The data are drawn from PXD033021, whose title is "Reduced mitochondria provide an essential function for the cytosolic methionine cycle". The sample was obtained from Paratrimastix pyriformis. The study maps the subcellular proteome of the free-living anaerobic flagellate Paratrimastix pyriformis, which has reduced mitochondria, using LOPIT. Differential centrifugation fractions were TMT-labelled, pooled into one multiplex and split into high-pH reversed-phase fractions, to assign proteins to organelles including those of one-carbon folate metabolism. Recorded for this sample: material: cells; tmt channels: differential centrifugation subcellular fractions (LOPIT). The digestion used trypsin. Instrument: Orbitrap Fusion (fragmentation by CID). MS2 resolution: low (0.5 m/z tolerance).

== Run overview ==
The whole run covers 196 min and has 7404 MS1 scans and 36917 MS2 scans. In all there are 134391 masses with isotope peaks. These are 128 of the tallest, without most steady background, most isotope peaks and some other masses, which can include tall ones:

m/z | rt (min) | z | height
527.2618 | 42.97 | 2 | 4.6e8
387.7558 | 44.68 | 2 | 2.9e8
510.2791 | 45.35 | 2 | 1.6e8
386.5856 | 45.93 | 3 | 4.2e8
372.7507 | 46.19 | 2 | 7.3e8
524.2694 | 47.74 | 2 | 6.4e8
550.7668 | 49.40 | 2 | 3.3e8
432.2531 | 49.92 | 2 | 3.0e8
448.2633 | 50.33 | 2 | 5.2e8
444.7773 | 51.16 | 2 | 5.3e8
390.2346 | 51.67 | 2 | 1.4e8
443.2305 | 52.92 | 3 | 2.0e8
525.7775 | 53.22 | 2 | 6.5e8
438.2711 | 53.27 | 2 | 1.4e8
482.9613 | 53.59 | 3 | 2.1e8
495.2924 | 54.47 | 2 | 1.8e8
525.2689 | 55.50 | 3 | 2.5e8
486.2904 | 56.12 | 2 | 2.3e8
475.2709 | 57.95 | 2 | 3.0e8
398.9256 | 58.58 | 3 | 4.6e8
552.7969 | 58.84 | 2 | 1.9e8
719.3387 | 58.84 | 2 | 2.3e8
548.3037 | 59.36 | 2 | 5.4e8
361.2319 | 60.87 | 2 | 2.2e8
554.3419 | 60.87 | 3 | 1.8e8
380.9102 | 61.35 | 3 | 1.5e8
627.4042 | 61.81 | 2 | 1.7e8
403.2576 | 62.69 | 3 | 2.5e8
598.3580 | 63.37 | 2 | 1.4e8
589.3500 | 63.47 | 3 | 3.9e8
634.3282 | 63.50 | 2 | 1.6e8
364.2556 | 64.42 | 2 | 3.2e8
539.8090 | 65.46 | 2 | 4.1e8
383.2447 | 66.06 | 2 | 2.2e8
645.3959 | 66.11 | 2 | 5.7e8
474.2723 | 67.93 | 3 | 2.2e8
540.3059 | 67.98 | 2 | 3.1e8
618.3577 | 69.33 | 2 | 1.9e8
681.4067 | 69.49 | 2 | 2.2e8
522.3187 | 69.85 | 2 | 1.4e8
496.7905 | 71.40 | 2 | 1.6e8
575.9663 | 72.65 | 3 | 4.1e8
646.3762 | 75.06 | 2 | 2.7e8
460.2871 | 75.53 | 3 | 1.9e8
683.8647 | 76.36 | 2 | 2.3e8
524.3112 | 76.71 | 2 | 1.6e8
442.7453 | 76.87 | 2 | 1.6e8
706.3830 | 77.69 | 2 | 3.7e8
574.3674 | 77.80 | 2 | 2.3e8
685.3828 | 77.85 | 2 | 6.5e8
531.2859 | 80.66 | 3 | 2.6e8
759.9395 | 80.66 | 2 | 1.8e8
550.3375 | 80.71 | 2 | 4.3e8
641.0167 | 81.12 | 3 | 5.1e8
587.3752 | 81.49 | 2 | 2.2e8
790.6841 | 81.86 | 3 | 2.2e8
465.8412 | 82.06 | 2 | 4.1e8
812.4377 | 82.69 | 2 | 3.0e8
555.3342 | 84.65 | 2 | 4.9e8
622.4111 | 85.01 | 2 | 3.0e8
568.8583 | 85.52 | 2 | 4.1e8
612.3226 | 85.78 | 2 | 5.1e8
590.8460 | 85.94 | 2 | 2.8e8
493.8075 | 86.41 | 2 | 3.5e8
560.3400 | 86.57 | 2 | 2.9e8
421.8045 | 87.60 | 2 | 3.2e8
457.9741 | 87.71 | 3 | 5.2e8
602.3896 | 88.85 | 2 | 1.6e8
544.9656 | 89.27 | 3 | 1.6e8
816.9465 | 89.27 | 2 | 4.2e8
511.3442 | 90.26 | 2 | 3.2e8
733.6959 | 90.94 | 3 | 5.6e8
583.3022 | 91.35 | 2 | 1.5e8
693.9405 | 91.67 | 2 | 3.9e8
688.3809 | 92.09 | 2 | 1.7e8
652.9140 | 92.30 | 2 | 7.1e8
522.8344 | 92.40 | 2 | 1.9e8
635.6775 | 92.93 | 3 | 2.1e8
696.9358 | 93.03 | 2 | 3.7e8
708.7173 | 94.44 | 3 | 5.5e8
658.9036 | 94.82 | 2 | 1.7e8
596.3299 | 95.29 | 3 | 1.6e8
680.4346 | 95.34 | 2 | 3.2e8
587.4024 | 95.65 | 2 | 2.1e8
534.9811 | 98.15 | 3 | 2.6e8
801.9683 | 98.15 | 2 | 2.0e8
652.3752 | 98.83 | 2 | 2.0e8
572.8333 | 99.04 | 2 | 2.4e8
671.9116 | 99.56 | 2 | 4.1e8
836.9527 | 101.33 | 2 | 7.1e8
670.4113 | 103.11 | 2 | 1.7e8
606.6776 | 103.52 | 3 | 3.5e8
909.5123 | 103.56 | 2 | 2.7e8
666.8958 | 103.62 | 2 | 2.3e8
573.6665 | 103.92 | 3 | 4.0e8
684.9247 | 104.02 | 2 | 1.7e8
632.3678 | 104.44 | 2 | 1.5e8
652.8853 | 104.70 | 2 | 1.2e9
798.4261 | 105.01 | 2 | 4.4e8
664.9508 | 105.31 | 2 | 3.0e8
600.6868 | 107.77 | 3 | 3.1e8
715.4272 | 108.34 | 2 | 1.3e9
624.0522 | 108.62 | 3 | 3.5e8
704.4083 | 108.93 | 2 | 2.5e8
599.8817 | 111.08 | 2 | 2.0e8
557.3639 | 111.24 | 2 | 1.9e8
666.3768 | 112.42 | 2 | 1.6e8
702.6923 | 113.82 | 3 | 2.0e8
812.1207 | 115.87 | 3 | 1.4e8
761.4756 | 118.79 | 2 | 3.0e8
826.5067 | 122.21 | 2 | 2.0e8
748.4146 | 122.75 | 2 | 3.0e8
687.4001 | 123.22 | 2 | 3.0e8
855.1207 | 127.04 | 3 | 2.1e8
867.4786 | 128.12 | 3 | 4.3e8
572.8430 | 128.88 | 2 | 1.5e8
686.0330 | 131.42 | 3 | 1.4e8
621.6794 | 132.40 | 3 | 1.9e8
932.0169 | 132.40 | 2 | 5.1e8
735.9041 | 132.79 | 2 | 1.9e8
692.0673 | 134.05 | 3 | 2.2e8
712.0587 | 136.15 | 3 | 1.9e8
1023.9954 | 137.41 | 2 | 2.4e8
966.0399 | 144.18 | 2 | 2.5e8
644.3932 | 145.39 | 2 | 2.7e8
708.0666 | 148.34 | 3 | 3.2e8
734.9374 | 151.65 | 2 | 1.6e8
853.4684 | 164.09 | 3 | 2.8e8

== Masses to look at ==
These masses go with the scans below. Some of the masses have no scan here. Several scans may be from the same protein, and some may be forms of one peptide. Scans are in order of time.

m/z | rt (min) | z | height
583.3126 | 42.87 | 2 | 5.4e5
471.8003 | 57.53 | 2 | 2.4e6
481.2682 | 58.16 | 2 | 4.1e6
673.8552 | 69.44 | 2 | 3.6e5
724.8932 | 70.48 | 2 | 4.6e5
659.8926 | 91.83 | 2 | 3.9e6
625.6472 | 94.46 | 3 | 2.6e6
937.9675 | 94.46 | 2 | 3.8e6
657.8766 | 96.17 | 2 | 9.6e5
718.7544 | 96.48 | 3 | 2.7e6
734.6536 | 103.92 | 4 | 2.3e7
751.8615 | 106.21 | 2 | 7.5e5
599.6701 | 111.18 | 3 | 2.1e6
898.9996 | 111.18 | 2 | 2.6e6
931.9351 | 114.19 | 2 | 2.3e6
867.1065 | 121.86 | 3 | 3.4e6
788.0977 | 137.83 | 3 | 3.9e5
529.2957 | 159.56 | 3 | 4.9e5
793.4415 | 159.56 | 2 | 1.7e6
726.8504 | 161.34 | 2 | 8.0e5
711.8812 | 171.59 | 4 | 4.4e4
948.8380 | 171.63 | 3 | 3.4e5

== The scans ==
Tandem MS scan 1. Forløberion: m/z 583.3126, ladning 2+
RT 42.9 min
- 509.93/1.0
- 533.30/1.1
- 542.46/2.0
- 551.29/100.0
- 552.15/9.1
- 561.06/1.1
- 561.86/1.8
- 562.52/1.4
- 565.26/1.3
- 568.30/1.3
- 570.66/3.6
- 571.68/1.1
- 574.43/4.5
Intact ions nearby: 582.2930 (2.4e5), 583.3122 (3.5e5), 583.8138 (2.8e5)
Ranking:
  [TMT6plex]-TNM[Oxidation]LASAGR, 60%
Peak annotations: no assignments

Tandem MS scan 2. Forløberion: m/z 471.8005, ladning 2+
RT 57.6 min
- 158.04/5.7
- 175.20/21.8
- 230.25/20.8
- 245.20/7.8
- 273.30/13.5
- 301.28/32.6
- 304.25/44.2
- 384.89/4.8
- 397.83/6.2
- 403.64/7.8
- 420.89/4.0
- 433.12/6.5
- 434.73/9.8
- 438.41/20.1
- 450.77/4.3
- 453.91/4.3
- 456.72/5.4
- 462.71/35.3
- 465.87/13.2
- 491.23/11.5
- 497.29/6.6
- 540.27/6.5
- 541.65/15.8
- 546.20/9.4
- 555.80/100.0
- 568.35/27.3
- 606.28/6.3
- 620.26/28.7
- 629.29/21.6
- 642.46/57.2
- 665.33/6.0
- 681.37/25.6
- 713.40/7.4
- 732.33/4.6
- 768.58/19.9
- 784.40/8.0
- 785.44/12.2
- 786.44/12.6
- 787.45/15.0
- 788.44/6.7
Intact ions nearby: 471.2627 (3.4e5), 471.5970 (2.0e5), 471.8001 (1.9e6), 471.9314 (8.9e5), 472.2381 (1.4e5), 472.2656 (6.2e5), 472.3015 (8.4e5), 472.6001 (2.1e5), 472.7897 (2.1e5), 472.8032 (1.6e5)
Ranking:
  [TMT6plex]-APVALSR, 70%
  [TMT6plex]-APVAISR, 20%
The I/L forms fit the peaks equally well.
Peak annotations under the best match: 175.20 [y(1)], 245.20 [y(2)-17], 273.30 [a(1)], 301.28 [b(1)], 462.71 [precursor-18(2+)], 497.29 [b(3)], 568.35 [b(4)], 642.46 [y(6)], 681.37 [b(5)], 768.58 [b(6)]

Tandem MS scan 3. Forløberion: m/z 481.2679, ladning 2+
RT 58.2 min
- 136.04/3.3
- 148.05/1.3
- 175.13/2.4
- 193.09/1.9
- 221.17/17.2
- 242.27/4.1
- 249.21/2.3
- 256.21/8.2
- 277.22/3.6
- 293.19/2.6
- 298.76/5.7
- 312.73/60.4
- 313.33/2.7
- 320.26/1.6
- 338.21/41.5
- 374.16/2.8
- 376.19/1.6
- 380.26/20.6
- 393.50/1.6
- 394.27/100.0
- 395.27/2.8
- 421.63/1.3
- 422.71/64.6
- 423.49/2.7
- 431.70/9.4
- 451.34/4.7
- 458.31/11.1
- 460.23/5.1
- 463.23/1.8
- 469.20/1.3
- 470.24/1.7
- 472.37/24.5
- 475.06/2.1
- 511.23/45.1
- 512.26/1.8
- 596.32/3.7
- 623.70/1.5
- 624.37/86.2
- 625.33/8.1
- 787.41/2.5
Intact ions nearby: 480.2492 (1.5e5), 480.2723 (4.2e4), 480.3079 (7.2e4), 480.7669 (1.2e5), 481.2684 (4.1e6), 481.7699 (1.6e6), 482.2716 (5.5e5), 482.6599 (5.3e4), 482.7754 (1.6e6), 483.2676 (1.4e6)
Ranking:
  [TMT6plex]-GSHIYGV, 95%
Peak annotations: 136.04 [imm. Y], 175.13 [y(2)], 312.73 [b(4)(2+)], 338.21 [y(3)], 374.16 [b(2)], 394.27 [b(5)(2+)], 422.71 [b(6)(2+)], 451.34 [y(4)], 472.37 [precursor-18(2+)], 511.23 [b(3)], 512.26 [b(3)+i], 596.32 [a(4)], 624.37 [b(4)], 625.33 [b(4)+i], 787.41 [b(5)]

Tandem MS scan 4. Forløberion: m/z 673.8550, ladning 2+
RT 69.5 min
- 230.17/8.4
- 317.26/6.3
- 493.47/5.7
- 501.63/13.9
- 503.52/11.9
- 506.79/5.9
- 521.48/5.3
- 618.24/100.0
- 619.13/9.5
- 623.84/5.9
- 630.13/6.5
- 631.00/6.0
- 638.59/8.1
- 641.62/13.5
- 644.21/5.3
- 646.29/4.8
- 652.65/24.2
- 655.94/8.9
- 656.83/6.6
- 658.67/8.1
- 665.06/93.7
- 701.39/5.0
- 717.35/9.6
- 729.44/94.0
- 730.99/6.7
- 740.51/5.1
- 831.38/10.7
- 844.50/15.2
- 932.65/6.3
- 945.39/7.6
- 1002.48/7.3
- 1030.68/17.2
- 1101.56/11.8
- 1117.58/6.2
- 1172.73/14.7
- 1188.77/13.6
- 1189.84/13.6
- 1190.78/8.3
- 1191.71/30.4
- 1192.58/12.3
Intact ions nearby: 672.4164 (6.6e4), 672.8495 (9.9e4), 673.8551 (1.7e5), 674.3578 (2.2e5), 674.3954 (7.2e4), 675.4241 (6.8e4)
Ranking:
  [TMT6plex]-SWDVNNGVAR, 99%
Peak annotations: 317.26 [b(1)], 503.52 [b(2)], 506.79 [y(9)-18(2+)], 618.24 [b(3)], 619.13 [b(3)+i], 665.06 [precursor-18(2+)], 717.35 [b(4)], 729.44 [y(7)], 831.38 [b(5)], 844.50 [y(8)], 945.39 [b(6)], 1002.48 [b(7)], 1030.68 [y(9)], 1101.56 [b(8)], 1172.73 [b(9)]

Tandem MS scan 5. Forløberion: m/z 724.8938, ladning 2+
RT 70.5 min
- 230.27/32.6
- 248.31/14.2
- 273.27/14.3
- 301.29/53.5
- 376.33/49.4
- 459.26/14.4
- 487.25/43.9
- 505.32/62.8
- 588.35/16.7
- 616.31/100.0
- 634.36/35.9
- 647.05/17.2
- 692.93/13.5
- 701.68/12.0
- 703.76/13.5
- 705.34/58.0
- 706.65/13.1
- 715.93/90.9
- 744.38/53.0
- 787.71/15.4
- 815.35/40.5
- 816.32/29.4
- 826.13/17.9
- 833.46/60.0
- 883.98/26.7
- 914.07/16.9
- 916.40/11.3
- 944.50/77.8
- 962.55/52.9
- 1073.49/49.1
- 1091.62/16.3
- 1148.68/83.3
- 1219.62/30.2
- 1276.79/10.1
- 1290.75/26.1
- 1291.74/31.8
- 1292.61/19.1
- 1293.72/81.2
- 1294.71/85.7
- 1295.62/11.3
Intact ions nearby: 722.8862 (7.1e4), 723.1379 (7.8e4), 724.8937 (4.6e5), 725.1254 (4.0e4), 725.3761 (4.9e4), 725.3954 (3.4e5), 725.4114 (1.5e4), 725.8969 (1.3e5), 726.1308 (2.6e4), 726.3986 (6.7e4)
Ranking:
  [TMT6plex]-AWEQAEEK[TMT6plex], 99%
Peak annotations: 273.27 [a(1)], 301.29 [b(1)], 376.33 [y(1)], 459.26 [a(2)], 487.25 [b(2)], 505.32 [y(2)], 588.35 [a(3)], 616.31 [b(3)], 634.36 [y(3)], 705.34 [y(4)], 715.93 [precursor-18(2+)], 744.38 [b(4)], 815.35 [b(5)], 833.46 [y(5)], 944.50 [b(6)], 962.55 [y(6)], 1073.49 [b(7)], 1148.68 [y(7)]

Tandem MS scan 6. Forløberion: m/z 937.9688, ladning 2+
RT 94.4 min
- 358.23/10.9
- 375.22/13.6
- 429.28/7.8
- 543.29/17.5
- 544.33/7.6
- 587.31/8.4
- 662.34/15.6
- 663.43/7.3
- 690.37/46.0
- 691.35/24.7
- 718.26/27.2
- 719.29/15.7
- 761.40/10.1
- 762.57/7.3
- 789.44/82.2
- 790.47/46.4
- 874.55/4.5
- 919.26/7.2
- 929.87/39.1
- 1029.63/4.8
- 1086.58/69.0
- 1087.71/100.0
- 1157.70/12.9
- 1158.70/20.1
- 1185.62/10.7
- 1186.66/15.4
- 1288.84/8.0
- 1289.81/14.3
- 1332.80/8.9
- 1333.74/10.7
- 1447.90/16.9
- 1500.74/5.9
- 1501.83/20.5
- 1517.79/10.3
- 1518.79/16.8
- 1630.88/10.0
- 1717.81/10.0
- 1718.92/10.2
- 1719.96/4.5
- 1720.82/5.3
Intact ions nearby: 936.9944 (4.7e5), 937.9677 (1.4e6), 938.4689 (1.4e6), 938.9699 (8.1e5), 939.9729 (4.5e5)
Ranking:
  [TMT6plex]-QANFVPAAEMPDEAR, 99%
Peak annotations: 358.23 [b(1)], 375.22 [y(3)], 429.28 [b(2)], 543.29 [b(3)], 544.33 [b(3)+i], 587.31 [y(5)], 662.34 [a(4)], 690.37 [b(4)], 691.35 [b(4)+i], 718.26 [y(6)], 719.29 [y(6)+i], 761.40 [a(5)], 789.44 [b(5)], 790.47 [b(5)+i], 929.87 [precursor-17(2+)], 1086.58 [y(10)], 1157.70 [b(9)], 1185.62 [y(11)], 1288.84 [b(10)], 1332.80 [y(12)], 1500.74 [b(12)], 1517.79 [y(14)]

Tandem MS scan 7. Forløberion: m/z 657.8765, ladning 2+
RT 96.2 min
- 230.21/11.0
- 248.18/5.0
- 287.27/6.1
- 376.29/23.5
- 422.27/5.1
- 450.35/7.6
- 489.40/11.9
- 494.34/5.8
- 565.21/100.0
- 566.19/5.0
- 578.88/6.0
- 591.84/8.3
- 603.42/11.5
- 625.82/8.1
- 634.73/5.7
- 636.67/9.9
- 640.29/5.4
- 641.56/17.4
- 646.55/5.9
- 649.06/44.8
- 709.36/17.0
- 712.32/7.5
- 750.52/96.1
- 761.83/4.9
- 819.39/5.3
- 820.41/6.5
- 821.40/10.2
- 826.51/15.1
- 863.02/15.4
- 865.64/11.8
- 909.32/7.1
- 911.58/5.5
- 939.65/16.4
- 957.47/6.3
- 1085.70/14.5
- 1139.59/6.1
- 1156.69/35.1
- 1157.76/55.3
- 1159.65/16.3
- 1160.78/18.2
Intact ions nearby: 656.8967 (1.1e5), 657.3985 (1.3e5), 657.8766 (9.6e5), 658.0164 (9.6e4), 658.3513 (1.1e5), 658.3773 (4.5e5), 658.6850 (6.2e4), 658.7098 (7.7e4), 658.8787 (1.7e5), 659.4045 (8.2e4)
Ranking:
  [TMT6plex]-GYDFNLK[TMT6plex], 99%
Peak annotations: 287.27 [b(1)], 376.29 [y(1)], 422.27 [a(2)], 450.35 [b(2)], 489.40 [y(2)], 565.21 [b(3)], 566.19 [b(3)+i], 603.42 [y(3)], 649.06 [precursor-18(2+)], 712.32 [b(4)], 750.52 [y(4)], 826.51 [b(5)], 865.64 [y(5)], 911.58 [a(6)], 939.65 [b(6)]

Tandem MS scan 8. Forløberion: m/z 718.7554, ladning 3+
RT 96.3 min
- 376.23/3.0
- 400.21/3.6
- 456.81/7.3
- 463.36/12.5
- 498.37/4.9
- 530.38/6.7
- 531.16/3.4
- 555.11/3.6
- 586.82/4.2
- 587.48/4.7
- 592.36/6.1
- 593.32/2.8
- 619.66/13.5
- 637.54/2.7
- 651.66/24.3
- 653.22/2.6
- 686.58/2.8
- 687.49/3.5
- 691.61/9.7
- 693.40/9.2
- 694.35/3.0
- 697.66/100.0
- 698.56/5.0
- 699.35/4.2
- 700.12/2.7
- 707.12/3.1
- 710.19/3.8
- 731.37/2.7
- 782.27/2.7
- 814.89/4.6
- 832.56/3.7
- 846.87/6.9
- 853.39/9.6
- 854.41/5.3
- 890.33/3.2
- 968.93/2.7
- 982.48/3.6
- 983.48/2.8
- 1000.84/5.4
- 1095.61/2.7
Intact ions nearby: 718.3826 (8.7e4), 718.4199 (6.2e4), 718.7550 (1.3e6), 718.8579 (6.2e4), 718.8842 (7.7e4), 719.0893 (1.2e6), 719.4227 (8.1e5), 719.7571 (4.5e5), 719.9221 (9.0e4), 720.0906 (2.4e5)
Ranking:
  [TMT6plex]-K[TMT6plex]IVLM[Oxidation]LEC[Carbamidomethyl]TESK[TMT6plex], 99%
Peak annotations: 376.23 [y(1)], 456.81 [b(4)(2+)], 463.36 [y(2)], 530.38 [b(5)(2+)], 586.82 [b(6)(2+)], 587.48 [b(1)], 592.36 [y(3)], 593.32 [y(3)+i], 651.66 [b(7)(2+)], 693.40 [y(4)], 694.35 [y(4)+i], 731.37 [b(8)(2+)], 853.39 [y(5)], 854.41 [y(5)+i], 982.48 [y(6)], 983.48 [y(6)+i], 1095.61 [y(7)]

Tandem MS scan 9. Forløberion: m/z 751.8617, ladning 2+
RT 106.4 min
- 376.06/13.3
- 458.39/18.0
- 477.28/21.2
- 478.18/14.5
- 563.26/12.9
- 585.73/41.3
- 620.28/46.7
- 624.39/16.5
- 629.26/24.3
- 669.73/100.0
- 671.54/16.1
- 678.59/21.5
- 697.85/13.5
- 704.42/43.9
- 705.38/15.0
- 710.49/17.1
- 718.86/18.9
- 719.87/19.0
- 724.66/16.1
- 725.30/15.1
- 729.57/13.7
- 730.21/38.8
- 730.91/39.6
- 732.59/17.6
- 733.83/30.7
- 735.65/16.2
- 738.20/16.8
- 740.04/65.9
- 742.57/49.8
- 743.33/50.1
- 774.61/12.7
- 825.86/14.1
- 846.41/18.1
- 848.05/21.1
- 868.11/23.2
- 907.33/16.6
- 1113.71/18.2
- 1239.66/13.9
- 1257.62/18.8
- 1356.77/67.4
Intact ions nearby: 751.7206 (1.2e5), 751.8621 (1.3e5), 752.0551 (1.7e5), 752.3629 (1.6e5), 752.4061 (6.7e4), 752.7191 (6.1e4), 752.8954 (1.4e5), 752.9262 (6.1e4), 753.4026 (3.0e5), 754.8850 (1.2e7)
Ranking:
  [TMT6plex]-VAYFDC[Carbamidomethyl]QGSVQ, 99%
Peak annotations: 563.26 [b(3)], 678.59 [y(6)], 710.49 [b(4)], 743.33 [precursor-18(2+)], 1113.71 [b(7)], 1239.66 [b(9)-18], 1257.62 [b(9)], 1356.77 [b(10)]

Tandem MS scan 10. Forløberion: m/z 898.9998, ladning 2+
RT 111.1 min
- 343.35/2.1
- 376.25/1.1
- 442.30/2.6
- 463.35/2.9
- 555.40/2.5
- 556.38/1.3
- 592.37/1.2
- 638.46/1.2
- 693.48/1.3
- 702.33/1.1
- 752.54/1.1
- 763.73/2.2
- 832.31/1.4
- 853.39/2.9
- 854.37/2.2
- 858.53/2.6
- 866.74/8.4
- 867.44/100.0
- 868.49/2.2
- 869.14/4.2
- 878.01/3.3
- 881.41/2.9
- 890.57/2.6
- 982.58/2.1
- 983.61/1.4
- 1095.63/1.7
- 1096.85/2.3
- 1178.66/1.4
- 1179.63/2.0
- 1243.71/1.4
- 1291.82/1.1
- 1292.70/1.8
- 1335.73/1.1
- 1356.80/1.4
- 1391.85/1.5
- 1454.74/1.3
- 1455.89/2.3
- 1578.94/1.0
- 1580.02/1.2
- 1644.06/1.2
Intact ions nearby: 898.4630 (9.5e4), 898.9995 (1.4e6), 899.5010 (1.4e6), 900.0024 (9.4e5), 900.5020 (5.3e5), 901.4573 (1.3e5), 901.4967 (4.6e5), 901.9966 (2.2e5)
Against scan 8, this peptide measures about 357.26 Da lighter. Recurring here: scan 8's y(2), y(3), y(4), y(5) and y(6).
Ranking:
  [TMT6plex]-IVLM[Oxidation]LEC[Carbamidomethyl]TESK[TMT6plex], 90%
Peak annotations: 343.35 [b(1)], 442.30 [b(2)], 463.35 [y(2)], 555.40 [b(3)], 592.37 [y(3)], 693.48 [y(4)], 853.39 [y(5)], 982.58 [y(6)], 983.61 [y(6)+i]

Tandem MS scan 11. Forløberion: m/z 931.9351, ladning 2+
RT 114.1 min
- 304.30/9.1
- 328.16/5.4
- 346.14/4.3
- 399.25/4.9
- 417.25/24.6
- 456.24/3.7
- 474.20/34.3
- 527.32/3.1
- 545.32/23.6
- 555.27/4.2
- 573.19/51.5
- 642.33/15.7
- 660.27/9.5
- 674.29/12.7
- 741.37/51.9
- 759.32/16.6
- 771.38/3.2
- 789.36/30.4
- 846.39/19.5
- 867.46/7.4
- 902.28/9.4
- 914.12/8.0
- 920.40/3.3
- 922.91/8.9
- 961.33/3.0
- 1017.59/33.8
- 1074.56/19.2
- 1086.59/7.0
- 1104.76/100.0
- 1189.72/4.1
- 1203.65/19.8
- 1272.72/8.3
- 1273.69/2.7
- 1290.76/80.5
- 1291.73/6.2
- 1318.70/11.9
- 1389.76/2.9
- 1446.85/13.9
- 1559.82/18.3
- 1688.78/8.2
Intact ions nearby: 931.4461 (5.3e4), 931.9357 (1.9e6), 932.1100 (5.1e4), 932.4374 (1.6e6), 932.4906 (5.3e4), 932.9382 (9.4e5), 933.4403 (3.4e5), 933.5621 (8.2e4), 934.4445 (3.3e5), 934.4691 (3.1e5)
Ranking:
  [Acetyl]-SSEAGVSVSDLDEQIER, 99%
Peak annotations: 304.30 [y(2)], 328.16 [b(3)-18], 346.14 [b(3)], 417.25 [b(4) or y(3)], 456.24 [b(5)-18], 474.20 [b(5)], 527.32 [y(4)-18], 545.32 [y(4)], 555.27 [b(6)-18], 573.19 [b(6)], 642.33 [b(7)-18], 660.27 [b(7)], 674.29 [y(5)], 741.37 [b(8)-18], 759.32 [b(8)], 771.38 [y(6)-18], 789.36 [y(6)], 846.39 [b(9)], 867.46 [y(16)(2+)], 902.28 [y(7)], 922.91 [precursor-18(2+)], 961.33 [b(10)], 1017.59 [y(8)], 1074.56 [b(11)], 1086.59 [y(9)-18], 1104.76 [y(9)], 1189.72 [b(12)], 1203.65 [y(10)], 1272.72 [y(11)-18], 1290.76 [y(11)], 1291.73 [y(11)+i], 1318.70 [b(13)], 1389.76 [y(12)], 1446.85 [y(13)], 1559.82 [b(15)], 1688.78 [b(16)]

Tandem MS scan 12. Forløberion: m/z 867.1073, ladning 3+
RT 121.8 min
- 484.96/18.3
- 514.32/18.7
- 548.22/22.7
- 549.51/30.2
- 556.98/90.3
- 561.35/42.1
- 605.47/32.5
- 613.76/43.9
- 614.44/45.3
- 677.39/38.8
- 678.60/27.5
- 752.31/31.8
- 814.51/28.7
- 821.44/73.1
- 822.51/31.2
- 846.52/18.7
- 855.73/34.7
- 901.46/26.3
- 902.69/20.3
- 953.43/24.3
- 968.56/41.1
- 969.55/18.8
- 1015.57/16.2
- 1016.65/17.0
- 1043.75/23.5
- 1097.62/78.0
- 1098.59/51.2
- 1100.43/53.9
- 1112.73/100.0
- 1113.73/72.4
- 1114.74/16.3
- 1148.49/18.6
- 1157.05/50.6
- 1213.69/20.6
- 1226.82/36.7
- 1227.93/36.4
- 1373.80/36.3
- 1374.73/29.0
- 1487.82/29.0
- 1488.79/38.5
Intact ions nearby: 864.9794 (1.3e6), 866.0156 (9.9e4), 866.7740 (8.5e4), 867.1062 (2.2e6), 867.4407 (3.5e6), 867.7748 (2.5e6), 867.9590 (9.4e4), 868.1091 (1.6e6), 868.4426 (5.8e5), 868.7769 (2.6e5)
Ranking:
  [TMT6plex]-ETTPYFEFENPNSHYLILR, 99%
Peak annotations: 484.96 [b(6)(2+)], 514.32 [y(4)], 548.22 [y(9)-18(2+) or y(9)-17(2+)], 556.98 [y(9)(2+)], 561.35 [b(3)], 613.76 [y(10)(2+)], 677.39 [y(5)], 752.31 [y(12)(2+)], 814.51 [y(6)], 821.44 [b(5)], 822.51 [b(5)+i], 901.46 [y(7)], 953.43 [b(14)-18(2+) or b(14)-17(2+)], 968.56 [b(6)], 969.55 [b(6)+i], 1015.57 [y(8)], 1043.75 [b(15)(2+)], 1097.62 [b(7)], 1098.59 [b(7)+i], 1100.43 [b(16)(2+)], 1112.73 [y(9)], 1113.73 [y(9)+i], 1157.05 [b(17)(2+)], 1226.82 [y(10)], 1373.80 [b(9)], 1374.73 [b(9)+i], 1487.82 [b(10)]

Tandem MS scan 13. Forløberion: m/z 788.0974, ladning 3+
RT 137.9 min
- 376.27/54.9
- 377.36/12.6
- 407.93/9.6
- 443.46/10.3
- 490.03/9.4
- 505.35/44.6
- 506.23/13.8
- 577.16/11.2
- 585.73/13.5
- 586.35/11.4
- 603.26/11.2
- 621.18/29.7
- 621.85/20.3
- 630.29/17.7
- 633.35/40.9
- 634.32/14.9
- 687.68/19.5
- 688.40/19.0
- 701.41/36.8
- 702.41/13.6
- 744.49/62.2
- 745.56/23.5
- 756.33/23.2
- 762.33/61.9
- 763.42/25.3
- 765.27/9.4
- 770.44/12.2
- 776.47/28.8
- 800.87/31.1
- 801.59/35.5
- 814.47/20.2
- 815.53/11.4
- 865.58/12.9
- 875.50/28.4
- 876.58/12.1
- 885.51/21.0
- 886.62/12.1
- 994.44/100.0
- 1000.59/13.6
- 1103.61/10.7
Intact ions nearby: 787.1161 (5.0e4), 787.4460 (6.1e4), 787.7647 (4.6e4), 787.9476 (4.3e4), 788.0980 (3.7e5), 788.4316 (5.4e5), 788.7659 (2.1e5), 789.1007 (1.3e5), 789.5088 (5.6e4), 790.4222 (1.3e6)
Ranking:
  [TMT6plex]-SAEAILADSTADLIEQEK[TMT6plex], 99%
Peak annotations: 376.27 [y(1)], 377.36 [y(1)+i], 407.93 [b(6)(2+)], 443.46 [b(7)(2+)], 505.35 [y(2)], 506.23 [y(2)+i], 630.29 [b(11)(2+)], 633.35 [y(3)], 634.32 [y(3)+i], 701.41 [b(5)], 702.41 [b(5)+i], 744.49 [b(13)(2+)], 762.33 [y(4)], 763.42 [y(4)+i], 800.87 [b(14)(2+)], 814.47 [b(6)], 815.53 [b(6)+i], 865.58 [b(15)(2+)], 875.50 [y(5)], 876.58 [y(5)+i], 885.51 [b(7)], 886.62 [b(7)+i], 994.44 [b(17)(2+)], 1000.59 [b(8)], 1103.61 [y(7)]

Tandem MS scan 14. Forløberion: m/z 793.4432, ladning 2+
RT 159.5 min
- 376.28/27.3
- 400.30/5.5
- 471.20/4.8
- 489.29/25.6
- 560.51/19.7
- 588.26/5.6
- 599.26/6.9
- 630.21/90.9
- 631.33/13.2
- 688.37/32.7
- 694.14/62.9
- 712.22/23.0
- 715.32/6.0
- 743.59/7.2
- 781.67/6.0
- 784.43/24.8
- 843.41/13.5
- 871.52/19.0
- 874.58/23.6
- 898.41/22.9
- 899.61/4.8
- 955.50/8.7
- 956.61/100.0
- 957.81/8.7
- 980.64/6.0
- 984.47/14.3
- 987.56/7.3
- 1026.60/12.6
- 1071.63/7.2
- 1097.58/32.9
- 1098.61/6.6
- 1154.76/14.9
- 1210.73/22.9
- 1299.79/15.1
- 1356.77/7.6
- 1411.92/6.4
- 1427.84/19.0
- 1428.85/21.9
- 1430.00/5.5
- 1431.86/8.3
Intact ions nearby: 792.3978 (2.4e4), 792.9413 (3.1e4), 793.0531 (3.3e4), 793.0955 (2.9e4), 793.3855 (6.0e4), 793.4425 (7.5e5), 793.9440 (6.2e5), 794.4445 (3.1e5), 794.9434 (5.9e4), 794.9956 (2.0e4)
Ranking:
  [TMT6plex]-GPMDLGALLGWAR, 99%
Peak annotations: 471.20 [y(4)-18], 489.29 [y(4)], 630.21 [b(4)], 631.33 [b(4)+i], 743.59 [b(5)], 784.43 [precursor-18(2+)], 843.41 [y(8)], 871.52 [b(7)], 956.61 [y(9)], 957.81 [y(9)+i], 984.47 [b(8)], 1071.63 [y(10)], 1097.58 [b(9)], 1098.61 [b(9)+i], 1154.76 [b(10)], 1299.79 [y(12)], 1411.92 [b(12)]

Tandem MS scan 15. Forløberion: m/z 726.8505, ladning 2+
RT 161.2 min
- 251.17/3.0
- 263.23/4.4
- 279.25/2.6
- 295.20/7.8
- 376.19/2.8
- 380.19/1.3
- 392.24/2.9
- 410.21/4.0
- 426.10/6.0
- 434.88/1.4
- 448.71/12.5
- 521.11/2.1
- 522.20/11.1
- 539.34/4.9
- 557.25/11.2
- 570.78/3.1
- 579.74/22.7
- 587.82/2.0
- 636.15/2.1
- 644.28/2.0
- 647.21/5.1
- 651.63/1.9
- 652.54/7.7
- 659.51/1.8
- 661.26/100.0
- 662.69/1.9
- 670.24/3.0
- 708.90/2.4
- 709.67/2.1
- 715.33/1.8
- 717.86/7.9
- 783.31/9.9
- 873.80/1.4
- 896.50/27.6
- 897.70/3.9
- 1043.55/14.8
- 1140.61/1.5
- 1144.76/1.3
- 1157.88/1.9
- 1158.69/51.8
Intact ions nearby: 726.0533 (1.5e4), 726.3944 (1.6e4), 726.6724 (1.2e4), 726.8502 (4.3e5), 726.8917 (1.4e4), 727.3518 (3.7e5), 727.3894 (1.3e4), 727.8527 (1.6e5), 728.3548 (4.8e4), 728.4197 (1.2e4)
Ranking:
  [TMT6plex]-YC[Carbamidomethyl]TEIFDYL, 99%
Peak annotations: 295.20 [y(2)], 392.24 [y(3)-18], 410.21 [y(3)], 539.34 [y(4)-18], 557.25 [y(4)], 670.24 [y(5)], 717.86 [precursor-18(2+)], 783.31 [b(4)], 896.50 [b(5)], 897.70 [b(5)+i], 1043.55 [b(6)], 1140.61 [b(7)-18], 1158.69 [b(7)]

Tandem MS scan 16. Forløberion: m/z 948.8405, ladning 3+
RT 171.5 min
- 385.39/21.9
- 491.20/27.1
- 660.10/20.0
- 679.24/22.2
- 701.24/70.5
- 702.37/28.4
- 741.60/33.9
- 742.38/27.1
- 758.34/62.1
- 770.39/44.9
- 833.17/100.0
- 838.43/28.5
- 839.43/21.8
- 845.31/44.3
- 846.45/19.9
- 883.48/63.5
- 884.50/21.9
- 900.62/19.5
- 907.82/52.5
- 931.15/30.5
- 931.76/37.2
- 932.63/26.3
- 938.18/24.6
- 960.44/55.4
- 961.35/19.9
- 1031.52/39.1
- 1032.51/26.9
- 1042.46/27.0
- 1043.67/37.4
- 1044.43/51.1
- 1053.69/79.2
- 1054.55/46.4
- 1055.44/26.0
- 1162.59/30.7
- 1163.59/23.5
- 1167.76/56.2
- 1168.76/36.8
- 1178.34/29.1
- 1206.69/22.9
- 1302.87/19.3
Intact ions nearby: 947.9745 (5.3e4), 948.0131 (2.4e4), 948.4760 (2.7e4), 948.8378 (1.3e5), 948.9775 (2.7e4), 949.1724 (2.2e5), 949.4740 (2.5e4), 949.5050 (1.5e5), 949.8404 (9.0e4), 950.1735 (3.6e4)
Ranking:
  [TMT6plex]-ELGVAALAVNPAFSLMADSGPLGC[Carbamidomethyl]VR, 90%
Peak annotations: 491.20 [y(4)], 701.24 [y(6)], 702.37 [y(6)+i], 758.34 [y(7)], 770.39 [b(6)], 833.17 [b(15)-18(2+)], 845.31 [y(8)], 846.45 [y(8)+i], 883.48 [b(7)], 884.50 [b(7)+i], 907.82 [b(16)(2+)], 960.44 [y(9)], 961.35 [y(9)+i], 1031.52 [y(10)], 1032.51 [y(10)+i], 1044.43 [b(19)(2+)], 1053.69 [b(9)], 1054.55 [b(9)+i], 1162.59 [y(11)], 1163.59 [y(11)+i], 1167.76 [b(10)], 1168.76 [b(10)+i]

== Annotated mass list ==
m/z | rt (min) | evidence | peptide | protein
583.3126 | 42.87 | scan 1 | [TMT6plex]-TNM[Oxidation]LASAGR (uncertain) | WD-40 repeat protein (A0ABQ8UCF2), if the peptide is right
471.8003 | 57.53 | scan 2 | [TMT6plex]-APVALSR (I or L uncertain) | urocanate hydratase (A0ABQ8UQS3)
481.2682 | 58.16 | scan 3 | [TMT6plex]-GSHIYGV | Ribosomal protein L36A (A0ABQ8UYG6)
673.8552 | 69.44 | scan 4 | [TMT6plex]-SWDVNNGVAR | urocanate hydratase (A0ABQ8UQS3)
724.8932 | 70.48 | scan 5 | [TMT6plex]-AWEQAEEK[TMT6plex] | histidine kinase (A0ABQ8UMS0)
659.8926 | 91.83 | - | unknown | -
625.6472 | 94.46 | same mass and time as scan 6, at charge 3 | [TMT6plex]-QANFVPAAEMPDEAR | WD-40 repeat protein (A0ABQ8UCF2)
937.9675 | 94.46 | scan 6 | [TMT6plex]-QANFVPAAEMPDEAR | WD-40 repeat protein (A0ABQ8UCF2)
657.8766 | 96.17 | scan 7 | [TMT6plex]-GYDFNLK[TMT6plex] | WD-40 repeat protein (A0ABQ8UCF2)
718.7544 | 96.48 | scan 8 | [TMT6plex]-K[TMT6plex]IVLM[Oxidation]LEC[Carbamidomethyl]TESK[TMT6plex] | Ribosomal protein L36A (A0ABQ8UYG6)
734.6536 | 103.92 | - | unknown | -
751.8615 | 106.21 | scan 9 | [TMT6plex]-VAYFDC[Carbamidomethyl]QGSVQ | WD-40 repeat protein (A0ABQ8UCF2)
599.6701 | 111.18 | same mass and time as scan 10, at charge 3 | [TMT6plex]-IVLM[Oxidation]LEC[Carbamidomethyl]TESK[TMT6plex] | Ribosomal protein L36A (A0ABQ8UYG6)
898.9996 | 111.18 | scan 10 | [TMT6plex]-IVLM[Oxidation]LEC[Carbamidomethyl]TESK[TMT6plex] | Ribosomal protein L36A (A0ABQ8UYG6)
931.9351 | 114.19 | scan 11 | [Acetyl]-SSEAGVSVSDLDEQIER | Serine/threonine-protein phosphatase (A0ABQ8UBW1)
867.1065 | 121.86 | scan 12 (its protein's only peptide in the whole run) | [TMT6plex]-ETTPYFEFENPNSHYLILR | Yeast cell wall synthesis Kre9/Knh1-like N-terminal domain-containing protein (A0ABQ8UV76) (rests on one peptide)
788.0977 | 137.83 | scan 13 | [TMT6plex]-SAEAILADSTADLIEQEK[TMT6plex] | WD-40 repeat protein (A0ABQ8UCF2)
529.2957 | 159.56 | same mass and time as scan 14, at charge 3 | [TMT6plex]-GPMDLGALLGWAR | histidine kinase (A0ABQ8UMS0)
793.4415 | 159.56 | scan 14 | [TMT6plex]-GPMDLGALLGWAR | histidine kinase (A0ABQ8UMS0)
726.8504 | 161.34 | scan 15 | [TMT6plex]-YC[Carbamidomethyl]TEIFDYL | Serine/threonine-protein phosphatase (A0ABQ8UBW1)
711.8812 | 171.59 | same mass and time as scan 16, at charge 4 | [TMT6plex]-ELGVAALAVNPAFSLMADSGPLGC[Carbamidomethyl]VR | WD-40 repeat protein (A0ABQ8UCF2)
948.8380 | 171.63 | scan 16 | [TMT6plex]-ELGVAALAVNPAFSLMADSGPLGC[Carbamidomethyl]VR | WD-40 repeat protein (A0ABQ8UCF2)

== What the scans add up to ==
- Scans 2 and 4: 2 peptides of urocanate hydratase (PAPYR_5116, A0ABQ8UQS3). These scans cover residues 542-548 and 629-638 of its 679 residues.
- Scans 3, 8 and 10: 3 peptides of Ribosomal protein L36A (PAPYR_417, A0ABQ8UYG6). These scans cover residues 186-197 and 221-227 of its 227 residues.
- Scans 5 and 14: 2 peptides of histidine kinase (PAPYR_5602, A0ABQ8UMS0). These scans cover residues 165-172 and 885-897 of its 5354 residues.
- Scans 6, 7, 9, 13 and 16: 5 peptides of WD-40 repeat protein (PAPYR_7682, A0ABQ8UCF2). These scans cover residues 392-409, 420-445, 503-513, 574-580 and 871-885 of its 973 residues. Scan 1 may belong here too.
- Scans 11 and 15: 2 peptides of Serine/threonine-protein phosphatase (PAPYR_9481, A0ABQ8UBW1). These scans cover residues 2-18 and 147-155 of its 312 residues.